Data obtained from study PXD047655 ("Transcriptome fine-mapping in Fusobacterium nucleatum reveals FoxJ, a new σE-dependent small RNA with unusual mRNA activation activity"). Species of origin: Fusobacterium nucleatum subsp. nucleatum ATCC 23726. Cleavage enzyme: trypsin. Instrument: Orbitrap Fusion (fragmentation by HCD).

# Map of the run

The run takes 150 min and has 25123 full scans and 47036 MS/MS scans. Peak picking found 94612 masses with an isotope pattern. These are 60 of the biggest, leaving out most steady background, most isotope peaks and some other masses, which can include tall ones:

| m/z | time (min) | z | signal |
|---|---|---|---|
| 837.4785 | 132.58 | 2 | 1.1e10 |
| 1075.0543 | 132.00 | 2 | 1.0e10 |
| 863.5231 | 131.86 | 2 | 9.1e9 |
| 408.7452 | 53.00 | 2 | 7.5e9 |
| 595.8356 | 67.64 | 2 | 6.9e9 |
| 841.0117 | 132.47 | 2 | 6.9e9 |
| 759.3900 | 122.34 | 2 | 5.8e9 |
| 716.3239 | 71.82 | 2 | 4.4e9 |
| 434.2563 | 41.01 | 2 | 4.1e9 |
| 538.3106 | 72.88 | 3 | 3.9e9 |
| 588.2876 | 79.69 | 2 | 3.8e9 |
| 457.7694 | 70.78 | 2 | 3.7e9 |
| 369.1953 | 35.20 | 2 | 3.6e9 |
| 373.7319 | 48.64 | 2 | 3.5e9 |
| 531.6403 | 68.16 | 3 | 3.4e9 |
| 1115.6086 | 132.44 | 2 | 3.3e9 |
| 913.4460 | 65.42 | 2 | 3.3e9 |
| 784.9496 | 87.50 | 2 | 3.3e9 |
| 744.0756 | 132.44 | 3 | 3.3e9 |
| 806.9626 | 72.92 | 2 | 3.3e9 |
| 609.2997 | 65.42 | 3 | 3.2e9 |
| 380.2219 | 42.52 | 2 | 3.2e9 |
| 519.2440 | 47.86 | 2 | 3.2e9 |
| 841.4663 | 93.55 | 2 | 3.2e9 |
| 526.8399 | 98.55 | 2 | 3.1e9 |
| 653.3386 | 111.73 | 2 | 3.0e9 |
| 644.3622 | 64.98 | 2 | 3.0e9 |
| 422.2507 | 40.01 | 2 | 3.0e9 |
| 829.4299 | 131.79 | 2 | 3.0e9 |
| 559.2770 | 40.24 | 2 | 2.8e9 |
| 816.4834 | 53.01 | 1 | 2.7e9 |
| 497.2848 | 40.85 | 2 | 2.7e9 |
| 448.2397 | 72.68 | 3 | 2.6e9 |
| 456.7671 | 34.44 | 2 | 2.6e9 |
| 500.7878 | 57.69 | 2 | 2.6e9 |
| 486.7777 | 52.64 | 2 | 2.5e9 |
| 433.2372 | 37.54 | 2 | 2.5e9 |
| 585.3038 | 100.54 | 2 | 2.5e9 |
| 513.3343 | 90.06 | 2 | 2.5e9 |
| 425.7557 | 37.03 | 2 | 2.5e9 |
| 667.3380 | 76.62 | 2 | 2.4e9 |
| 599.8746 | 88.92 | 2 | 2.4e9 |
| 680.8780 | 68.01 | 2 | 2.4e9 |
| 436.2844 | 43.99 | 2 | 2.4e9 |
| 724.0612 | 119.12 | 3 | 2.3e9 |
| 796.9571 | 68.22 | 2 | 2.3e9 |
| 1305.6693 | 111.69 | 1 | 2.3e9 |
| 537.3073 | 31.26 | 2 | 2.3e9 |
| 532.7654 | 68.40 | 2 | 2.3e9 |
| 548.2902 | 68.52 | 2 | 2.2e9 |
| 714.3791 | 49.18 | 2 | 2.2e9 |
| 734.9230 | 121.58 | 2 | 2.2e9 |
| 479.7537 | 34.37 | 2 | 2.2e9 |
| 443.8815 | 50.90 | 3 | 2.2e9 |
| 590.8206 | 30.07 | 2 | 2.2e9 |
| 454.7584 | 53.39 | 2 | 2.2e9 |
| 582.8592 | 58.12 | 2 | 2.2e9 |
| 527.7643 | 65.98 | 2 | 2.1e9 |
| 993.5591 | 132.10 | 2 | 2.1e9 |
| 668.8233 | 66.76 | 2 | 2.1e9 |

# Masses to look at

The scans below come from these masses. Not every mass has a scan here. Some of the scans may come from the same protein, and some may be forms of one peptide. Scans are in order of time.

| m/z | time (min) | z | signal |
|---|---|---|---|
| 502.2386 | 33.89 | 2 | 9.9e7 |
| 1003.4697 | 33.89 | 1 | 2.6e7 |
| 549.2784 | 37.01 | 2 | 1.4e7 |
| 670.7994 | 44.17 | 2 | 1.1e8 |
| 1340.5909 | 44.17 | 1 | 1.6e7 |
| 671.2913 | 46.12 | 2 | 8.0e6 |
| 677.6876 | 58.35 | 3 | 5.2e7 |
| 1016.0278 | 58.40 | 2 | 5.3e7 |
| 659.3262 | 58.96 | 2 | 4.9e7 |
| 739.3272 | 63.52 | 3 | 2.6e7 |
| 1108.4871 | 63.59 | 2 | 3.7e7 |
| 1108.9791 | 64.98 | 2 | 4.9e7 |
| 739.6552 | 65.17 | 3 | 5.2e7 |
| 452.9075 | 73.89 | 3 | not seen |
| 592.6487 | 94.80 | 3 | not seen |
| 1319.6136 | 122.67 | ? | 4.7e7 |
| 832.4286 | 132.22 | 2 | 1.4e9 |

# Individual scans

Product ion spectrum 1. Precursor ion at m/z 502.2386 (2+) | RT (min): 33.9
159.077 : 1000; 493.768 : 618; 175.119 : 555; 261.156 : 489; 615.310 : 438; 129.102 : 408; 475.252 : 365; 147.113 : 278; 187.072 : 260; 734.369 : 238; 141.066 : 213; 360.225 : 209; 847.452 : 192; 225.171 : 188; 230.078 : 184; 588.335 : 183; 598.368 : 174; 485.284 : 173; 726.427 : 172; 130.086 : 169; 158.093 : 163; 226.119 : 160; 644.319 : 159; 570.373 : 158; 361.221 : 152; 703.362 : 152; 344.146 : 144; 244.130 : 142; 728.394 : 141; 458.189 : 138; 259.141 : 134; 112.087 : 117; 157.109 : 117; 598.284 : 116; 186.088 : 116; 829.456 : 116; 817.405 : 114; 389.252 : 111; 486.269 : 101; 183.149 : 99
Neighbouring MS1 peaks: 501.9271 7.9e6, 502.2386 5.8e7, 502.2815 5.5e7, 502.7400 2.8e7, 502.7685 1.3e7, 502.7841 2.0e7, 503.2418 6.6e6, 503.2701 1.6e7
Rank 1: DANDIDVNK
Confidence: very strong, 99%
Lower-ranked matches: nothing close
Fragment ions: y1-H2O 129.102 | y1-NH3 130.086 | y1 147.113 | a2 159.077 | b2 187.072 | y2-NH3 244.130 | y2 261.156 | internal DID 344.146 | y3 360.225 | internal NDID 458.189 | y4 475.252 | y5 588.335 | y6 703.362 | y7 817.405
Probably co-isolated: RISEEITR/2 at m/z 502.28, with y1 175.119 | y3 389.252 | b4 486.269 | b5 615.310 | b6 728.394 | y6 734.369 | y7 847.452

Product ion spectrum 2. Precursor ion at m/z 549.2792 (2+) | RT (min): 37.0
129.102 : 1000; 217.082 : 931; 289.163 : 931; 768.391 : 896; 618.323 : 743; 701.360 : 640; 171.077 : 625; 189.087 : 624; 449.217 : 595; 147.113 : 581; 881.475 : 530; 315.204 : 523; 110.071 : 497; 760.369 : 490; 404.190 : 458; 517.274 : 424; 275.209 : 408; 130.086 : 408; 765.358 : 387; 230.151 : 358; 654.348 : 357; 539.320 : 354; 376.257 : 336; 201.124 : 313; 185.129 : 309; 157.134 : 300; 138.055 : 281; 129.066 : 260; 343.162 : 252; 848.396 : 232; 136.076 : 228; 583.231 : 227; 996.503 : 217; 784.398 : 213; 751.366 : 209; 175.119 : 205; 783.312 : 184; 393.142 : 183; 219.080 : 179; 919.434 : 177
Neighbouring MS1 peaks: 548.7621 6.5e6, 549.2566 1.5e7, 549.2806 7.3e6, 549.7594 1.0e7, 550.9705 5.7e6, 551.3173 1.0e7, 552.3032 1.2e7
Rank 1: TDLNDYTKK
Confidence: very strong, 99%
Lower-ranked matches: nothing close
Fragment ions: y1-H2O 129.102 | y1-NH3 130.086 | immonium Y 136.076 | y1 147.113 | a2 189.087 | b2 217.082 | y2 275.209 | internal DLN 343.162 | y3 376.257 | internal NDY 393.142 | y4 539.320 | y5 654.348 | y6-NH3 751.366 | y6 768.391 | y7 881.475 | y8 996.503
Probably co-isolated: IAM(ox)M(ox)TLDGGR/2 at m/z 548.76, with y1 175.119 | b2 185.129 | y3 289.163 | y4 404.190 | y5 517.274 | y6 618.323 | y7 765.358

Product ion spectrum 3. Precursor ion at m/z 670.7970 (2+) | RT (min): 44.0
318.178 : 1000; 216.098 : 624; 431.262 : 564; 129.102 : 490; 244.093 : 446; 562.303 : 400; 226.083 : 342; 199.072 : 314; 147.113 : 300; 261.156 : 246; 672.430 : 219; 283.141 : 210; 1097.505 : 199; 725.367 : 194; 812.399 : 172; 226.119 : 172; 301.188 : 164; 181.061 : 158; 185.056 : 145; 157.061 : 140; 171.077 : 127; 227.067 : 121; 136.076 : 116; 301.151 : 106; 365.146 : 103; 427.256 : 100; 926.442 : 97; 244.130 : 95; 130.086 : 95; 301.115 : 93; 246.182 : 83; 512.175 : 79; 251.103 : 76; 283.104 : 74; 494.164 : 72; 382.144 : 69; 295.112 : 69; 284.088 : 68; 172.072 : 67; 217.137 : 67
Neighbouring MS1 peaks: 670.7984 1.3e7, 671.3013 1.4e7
Rank 1: NEGNNSYMIGNK
Confidence: very strong, 99%
Lower-ranked matches: nothing close
Fragment ions: y1-H2O 129.102 | y1-NH3 130.086 | immonium Y 136.076 | y1 147.113 | internal GN 172.072 | a2 216.098 | b2-H2O 226.083 | b2-NH3 227.067 | b2 244.093 | y2-NH3 244.130 | internal SY 251.103 | y2 261.156 | b3-H2O 283.104 | b3-NH3 284.088 | internal YM 295.112 | b3 301.115 | y3-NH3 301.151 | y3 318.178 | internal NSY 365.146 | internal SYM 382.144 | y4 431.262 | b5-NH3 512.175 | y5 562.303 | y6 725.367 | y7 812.399 | y8 926.442 | y10 1097.505

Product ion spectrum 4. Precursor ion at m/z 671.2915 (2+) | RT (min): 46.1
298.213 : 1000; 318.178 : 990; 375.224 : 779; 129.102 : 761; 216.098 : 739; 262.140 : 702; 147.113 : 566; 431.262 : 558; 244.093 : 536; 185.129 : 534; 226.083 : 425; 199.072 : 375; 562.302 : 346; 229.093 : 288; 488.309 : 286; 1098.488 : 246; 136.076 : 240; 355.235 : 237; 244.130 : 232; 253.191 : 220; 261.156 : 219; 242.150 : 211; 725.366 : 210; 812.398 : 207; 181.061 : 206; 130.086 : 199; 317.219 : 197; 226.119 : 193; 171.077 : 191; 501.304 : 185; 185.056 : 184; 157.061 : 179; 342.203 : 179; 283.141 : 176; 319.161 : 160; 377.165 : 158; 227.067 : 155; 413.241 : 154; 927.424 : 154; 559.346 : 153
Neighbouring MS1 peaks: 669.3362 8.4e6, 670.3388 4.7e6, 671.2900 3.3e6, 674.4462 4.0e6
Compared with scan 3, the neutral mass is about 0.99 Da heavier. The peaks in common include scan 3's b2, y1, y2, y3, y4, y5, y6 and y7. Shifted by that mass: that scan's y8 to 927.424, y10 to 1098.488.
Rank 1: NEGNN(deam)SYMIGNK
Confidence: strong, 95%
Lower-ranked matches: nothing close
Fragment ions: y1-H2O 129.102 | y1-NH3 130.086 | immonium Y 136.076 | y1 147.113 | a2 216.098 | b2-H2O 226.083 | b2-NH3 227.067 | b2 244.093 | y2-NH3 244.130 | y2 261.156 | y3 318.178 | y4 431.262 | y5 562.302 | y6 725.366 | y7 812.398 | y8 927.424 | y10 1098.488

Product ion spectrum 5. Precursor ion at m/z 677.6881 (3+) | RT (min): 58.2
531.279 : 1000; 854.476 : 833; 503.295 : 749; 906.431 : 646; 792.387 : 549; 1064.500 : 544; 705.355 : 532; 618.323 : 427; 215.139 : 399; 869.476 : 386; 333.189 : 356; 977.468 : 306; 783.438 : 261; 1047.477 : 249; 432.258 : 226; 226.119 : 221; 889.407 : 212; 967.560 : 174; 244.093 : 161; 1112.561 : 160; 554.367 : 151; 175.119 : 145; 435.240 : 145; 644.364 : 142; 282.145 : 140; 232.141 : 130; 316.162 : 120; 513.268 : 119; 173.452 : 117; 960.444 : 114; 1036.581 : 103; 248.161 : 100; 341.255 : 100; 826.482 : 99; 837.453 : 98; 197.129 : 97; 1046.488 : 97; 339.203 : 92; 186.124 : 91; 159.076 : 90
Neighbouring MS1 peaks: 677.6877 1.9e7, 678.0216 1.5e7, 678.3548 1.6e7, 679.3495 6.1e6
Rank 1: KIVNVGDGAISANSSDAVTGR
Confidence: very strong, 99%
Lower-ranked matches: nothing close
Fragment ions: internal SA 159.076 | y1 175.119 | y2 232.141 | internal DGA 244.093 | y3-NH3 316.162 | y3 333.189 | b3 341.255 | y4 432.258 | y5 503.295 | b5 554.367 | y6 618.323 | y7 705.355 | b8 783.438 | y8 792.387 | a9 826.482 | b9-NH3 837.453 | b9 854.476 | y9-NH3 889.407 | y9 906.431 | y10-NH3 960.444 | b10 967.560 | y10 977.468 | b11-H2O 1036.581 | y11-H2O 1046.488 | y11-NH3 1047.477 | y11 1064.500
Probably co-isolated: EIGGEPQIPGETK/2 at m/z 677.85, with y2 248.161 | y5 531.279 | y6 644.364 | y8 869.476 | y11 1112.561

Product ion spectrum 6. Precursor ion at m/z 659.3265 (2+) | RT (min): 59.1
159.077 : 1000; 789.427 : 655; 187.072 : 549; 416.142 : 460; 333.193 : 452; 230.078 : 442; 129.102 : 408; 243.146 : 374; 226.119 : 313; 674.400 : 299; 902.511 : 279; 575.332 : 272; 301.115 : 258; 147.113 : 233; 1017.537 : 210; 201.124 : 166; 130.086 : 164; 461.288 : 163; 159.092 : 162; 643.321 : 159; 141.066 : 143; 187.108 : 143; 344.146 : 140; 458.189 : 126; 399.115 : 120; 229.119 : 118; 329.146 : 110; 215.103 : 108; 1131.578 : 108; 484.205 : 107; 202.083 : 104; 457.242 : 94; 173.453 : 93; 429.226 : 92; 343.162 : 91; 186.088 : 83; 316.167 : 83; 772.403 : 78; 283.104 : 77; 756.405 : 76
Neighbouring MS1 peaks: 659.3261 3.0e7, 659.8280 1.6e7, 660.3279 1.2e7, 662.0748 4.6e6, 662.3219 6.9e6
Compared with scan 1, the neutral mass is about 314.18 Da heavier. Shared peaks include that scan's b2 and y1. Shifted by that mass: that scan's y2 to 575.332 (y4 here), y3 to 674.400 (y5 here), y4 to 789.427 (y6 here), y5 to 902.511 (y7 here), y6 to 1017.537 (y8 here).
Rank 1: DANDIDVNKWK
Confidence: very strong, 99%
Lower-ranked matches: nothing close
Fragment ions: y1-H2O 129.102 | y1-NH3 130.086 | y1 147.113 | a2 159.077 | immonium W 159.092 | internal AN 186.088 | b2 187.072 | internal DV-CO 187.108 | internal DI-CO 201.124 | internal ND-CO 202.083 | internal DV 215.103 | internal DI 229.119 | internal ND 230.078 | internal NK 243.146 | b3-H2O 283.104 | b3 301.115 | y2-NH3 316.167 | internal DVN 329.146 | y2 333.193 | internal NDI 343.162 | internal DID 344.146 | b4-NH3 399.115 | b4 416.142 | internal NKW 429.226 | internal DVNK 457.242 | internal NDID 458.189 | y3 461.288 | y4 575.332 | y5 674.400 | y6-NH3 772.403 | y6 789.427 | y7 902.511 | y8 1017.537 | y9 1131.578

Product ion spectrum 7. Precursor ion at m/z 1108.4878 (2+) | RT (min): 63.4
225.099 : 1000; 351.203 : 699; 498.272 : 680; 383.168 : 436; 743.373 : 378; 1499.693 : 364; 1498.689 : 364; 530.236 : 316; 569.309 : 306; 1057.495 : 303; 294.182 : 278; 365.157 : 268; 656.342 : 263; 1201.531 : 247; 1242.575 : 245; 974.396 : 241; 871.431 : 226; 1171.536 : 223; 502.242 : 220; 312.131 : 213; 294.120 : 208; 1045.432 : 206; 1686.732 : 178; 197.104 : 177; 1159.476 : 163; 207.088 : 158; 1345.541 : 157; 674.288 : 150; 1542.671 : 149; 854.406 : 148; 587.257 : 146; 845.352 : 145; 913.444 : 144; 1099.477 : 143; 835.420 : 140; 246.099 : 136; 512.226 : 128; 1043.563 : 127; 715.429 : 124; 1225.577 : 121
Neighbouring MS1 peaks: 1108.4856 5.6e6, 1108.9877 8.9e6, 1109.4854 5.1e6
Rank 1: HSSAFGSGNEANGEQSSAFGFK
Confidence: very strong, 99%
Lower-ranked matches: nothing close
Fragment ions: a2 197.104 | b2-H2O 207.088 | b2 225.099 | b3-H2O 294.120 | y2 294.182 | b3 312.131 | y3 351.203 | b4-H2O 365.157 | b4 383.168 | y4 498.272 | a5 502.242 | b5-H2O 512.226 | b5 530.236 | y5 569.309 | b6 587.257 | y6 656.342 | b7 674.288 | y7 743.373 | b9 845.352 | y8-NH3 854.406 | y8 871.431 | b10 974.396 | b11 1045.432 | y10 1057.495 | precursor-H2O++ 1099.477 | b12 1159.476 | y11 1171.536 | y12 1242.575 | b14 1345.541 | y15 1542.671 | y17 1686.732

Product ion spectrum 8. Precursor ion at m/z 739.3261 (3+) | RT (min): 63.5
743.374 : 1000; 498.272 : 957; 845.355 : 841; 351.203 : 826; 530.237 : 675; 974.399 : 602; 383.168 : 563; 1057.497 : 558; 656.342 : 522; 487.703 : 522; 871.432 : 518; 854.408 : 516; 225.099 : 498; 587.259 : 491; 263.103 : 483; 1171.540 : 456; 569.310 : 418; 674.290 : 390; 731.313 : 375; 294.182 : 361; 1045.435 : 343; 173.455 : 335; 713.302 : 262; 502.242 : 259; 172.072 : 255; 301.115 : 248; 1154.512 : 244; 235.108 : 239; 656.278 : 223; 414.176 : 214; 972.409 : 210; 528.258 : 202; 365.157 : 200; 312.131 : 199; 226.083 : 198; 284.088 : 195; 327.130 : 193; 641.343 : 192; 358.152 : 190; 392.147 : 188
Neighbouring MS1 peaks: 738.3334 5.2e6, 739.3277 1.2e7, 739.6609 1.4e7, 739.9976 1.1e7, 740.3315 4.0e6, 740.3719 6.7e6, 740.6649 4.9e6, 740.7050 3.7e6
The same neutral mass as scan 7, in a different charge state and at about the same time. Recurring here: scan 7's y3, y4, y5, y6, y7, y8, y10 and y11.
Rank 1: HSSAFGSGNEANGEQSSAFGFK
Confidence: very strong, 99%
Lower-ranked matches: nothing close
Fragment ions: internal GN 172.072 | b2 225.099 | y2 294.182 | internal GNE 301.115 | b3 312.131 | y3 351.203 | b4-H2O 365.157 | b4 383.168 | b9-H2O++ 414.176 | b10++ 487.703 | y4 498.272 | a5 502.242 | b5 530.237 | y5 569.310 | b6 587.259 | b7-H2O 656.278 | y6 656.342 | b7 674.290 | b8-H2O 713.302 | b8 731.313 | y7 743.374 | b9 845.355 | y8-NH3 854.408 | y8 871.432 | b10 974.399 | b11 1045.435 | y10 1057.497 | y11-NH3 1154.512 | y11 1171.540

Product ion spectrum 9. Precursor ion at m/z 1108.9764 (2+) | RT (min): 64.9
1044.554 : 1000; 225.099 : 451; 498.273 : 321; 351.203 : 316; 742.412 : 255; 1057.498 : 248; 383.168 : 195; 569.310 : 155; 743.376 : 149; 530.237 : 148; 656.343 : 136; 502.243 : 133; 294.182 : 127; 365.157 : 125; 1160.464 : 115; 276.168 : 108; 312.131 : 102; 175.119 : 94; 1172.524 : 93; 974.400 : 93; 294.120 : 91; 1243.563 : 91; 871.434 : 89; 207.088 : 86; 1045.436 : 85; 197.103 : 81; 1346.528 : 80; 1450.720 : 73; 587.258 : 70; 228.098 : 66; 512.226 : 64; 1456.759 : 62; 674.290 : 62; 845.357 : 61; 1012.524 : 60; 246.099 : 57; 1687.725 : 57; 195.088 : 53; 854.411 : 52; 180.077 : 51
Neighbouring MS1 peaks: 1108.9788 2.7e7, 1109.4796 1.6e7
Compared with scan 7, this peptide measures about 0.98 Da heavier. The peaks in common include scan 7's y2, y3, y4, y5, y6, y7, y8 and y10. Shifted by that mass: scan 7's b12 to 1160.464, b14 to 1346.528, y11 to 1172.524, y12 to 1243.563, y17 to 1687.725.
Rank 1: HSSAFGSGNEAN(deam)GEQSSAFGFK
Confidence: very strong, 99%
Lower-ranked matches: nothing close
Fragment ions: a2 197.103 | b2-H2O 207.088 | b2 225.099 | b3-H2O 294.120 | y2 294.182 | b3 312.131 | y3 351.203 | b4-H2O 365.157 | b4 383.168 | y4 498.273 | a5 502.243 | b5-H2O 512.226 | b5 530.237 | y5 569.310 | b6 587.258 | y6 656.343 | b7 674.290 | y7 743.376 | b9 845.357 | y8-NH3 854.411 | y8 871.434 | b10 974.400 | b11 1045.436 | y10 1057.498 | b12 1160.464 | y11 1172.524 | y12 1243.563 | b14 1346.528 | y17 1687.725

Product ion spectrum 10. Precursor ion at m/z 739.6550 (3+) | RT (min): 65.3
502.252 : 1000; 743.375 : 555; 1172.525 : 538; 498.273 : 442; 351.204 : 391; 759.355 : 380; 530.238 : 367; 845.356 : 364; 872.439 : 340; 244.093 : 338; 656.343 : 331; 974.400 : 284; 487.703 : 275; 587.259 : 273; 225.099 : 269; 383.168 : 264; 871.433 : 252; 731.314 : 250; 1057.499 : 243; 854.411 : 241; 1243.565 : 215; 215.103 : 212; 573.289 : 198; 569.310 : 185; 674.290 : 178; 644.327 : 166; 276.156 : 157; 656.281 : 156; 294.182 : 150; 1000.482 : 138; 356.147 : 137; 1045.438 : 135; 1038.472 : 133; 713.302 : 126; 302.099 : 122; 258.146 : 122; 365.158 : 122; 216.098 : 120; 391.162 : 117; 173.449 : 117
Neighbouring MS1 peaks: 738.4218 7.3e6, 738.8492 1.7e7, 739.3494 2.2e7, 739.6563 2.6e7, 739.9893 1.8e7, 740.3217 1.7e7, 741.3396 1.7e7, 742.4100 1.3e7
The same neutral mass as scan 9, in a different charge state and at about the same time. Shared peaks include scan 9's y4, y5, y6, y7, y8, y10, y11 and y12.
Rank 1: HSSAFGSGNEAN(deam)GEQSSAFGFK
Confidence: very strong, 99%
Lower-ranked matches: nothing close
Fragment ions: internal QS 216.098 | b2 225.099 | internal NE 244.093 | y2 294.182 | internal N(deam)GE 302.099 | y3 351.204 | b4-H2O 365.158 | b4 383.168 | b10++ 487.703 | y4 498.273 | b5 530.238 | y5 569.310 | b6 587.259 | b7-H2O 656.281 | y6 656.343 | b7 674.290 | b8-H2O 713.302 | b8 731.314 | y7 743.375 | b9 845.356 | y8-NH3 854.411 | y8 871.433 | b10 974.400 | y9 1000.482 | b11 1045.438 | y10 1057.499 | y11 1172.525 | y12 1243.565

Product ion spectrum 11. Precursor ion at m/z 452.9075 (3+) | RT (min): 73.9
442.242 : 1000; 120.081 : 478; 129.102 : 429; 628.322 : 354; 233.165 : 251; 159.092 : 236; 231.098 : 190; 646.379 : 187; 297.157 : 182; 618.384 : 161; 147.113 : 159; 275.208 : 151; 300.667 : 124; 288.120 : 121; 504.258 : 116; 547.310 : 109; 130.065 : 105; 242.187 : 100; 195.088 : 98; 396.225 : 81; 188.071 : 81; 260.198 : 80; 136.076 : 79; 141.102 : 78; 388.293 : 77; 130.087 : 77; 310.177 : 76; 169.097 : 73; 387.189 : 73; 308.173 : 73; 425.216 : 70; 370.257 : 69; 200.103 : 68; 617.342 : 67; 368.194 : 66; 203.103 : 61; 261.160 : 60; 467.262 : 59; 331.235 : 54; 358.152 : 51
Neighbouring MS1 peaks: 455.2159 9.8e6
Rank 1: APAQVMAALGHYK
Confidence: strong, 90%
Lower-ranked matches: nothing close
Fragment ions: y1-H2O 129.102 | y1-NH3 130.087 | immonium Y 136.076 | a2 141.102 | y1 147.113 | b2 169.097 | y2 310.177 | b4 368.194 | b5 467.262 | y4 504.258 | y5 617.342
Probably co-isolated: RIGDWITEIKK/3 at m/z 453.60, with y2 275.208 | y3 388.293 | b4 442.242 | y5 618.384 | b5 628.322

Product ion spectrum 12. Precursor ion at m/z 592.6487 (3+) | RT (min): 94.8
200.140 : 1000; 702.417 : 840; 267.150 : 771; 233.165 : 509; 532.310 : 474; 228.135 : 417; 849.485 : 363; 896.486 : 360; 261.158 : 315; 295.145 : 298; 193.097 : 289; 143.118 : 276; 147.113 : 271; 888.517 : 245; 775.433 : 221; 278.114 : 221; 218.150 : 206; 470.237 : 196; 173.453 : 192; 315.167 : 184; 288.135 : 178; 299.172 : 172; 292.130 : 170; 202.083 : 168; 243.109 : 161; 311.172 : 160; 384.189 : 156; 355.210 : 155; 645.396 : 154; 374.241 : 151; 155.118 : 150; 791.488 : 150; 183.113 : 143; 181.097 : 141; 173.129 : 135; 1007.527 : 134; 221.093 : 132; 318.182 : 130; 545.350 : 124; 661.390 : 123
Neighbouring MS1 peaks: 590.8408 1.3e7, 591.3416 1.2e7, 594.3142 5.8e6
Rank 1: NIANGIEGSAFGISNLAK
Confidence: very strong, 99%
Lower-ranked matches: nothing close
Fragment ions: y1 147.113 | a2 200.140 | y2 218.150 | b2 228.135 | internal ANG 243.109 | b3 299.172 | internal ISN 315.167 | internal FGI 318.182 | b5 470.237 | y5 532.310 | y6 645.396 | y7 702.417 | y8 849.485

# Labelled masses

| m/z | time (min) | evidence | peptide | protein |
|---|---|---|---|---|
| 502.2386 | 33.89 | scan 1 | DANDIDVNK | Hep/Hag repeat protein (D5RAW6) |
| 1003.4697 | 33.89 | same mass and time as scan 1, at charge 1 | DANDIDVNK | Hep/Hag repeat protein (D5RAW6) |
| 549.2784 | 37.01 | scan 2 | TDLNDYTKK | Hep/Hag repeat protein (D5RAW6) |
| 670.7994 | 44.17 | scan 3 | NEGNNSYMIGNK | Hep/Hag repeat protein (D5RAW6) |
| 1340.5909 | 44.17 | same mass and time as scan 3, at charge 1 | NEGNNSYMIGNK | Hep/Hag repeat protein (D5RAW6) |
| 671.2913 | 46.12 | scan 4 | NEGNN(deam)SYMIGNK | Hep/Hag repeat protein (D5RAW6) |
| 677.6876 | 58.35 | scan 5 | KIVNVGDGAISANSSDAVTGR | Hep/Hag repeat protein (D5RAW6) |
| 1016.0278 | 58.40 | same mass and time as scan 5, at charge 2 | KIVNVGDGAISANSSDAVTGR | Hep/Hag repeat protein (D5RAW6) |
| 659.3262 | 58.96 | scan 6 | DANDIDVNKWK | Hep/Hag repeat protein (D5RAW6) |
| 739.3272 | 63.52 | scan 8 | HSSAFGSGNEANGEQSSAFGFK | Hep/Hag repeat protein (D5RAW6) |
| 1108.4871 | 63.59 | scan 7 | HSSAFGSGNEANGEQSSAFGFK | Hep/Hag repeat protein (D5RAW6) |
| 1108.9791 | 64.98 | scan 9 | HSSAFGSGNEAN(deam)GEQSSAFGFK | Hep/Hag repeat protein (D5RAW6) |
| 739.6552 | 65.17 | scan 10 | HSSAFGSGNEAN(deam)GEQSSAFGFK | Hep/Hag repeat protein (D5RAW6) |
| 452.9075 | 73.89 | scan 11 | APAQVMAALGHYK | a variant or close relative of Hep/Hag repeat protein (D5RAW6) |
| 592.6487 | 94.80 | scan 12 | NIANGIEGSAFGISNLAK | Hep/Hag repeat protein (D5RAW6) |
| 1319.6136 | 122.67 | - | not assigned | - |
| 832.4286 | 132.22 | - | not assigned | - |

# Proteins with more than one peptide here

- Scans 1, 2, 3, 4, 5, 6, 7, 8, 9, 10, 11 and 12: 8 peptides of Hep/Hag repeat protein (HMPREF0397_0351, D5RAW6) or of its close relatives.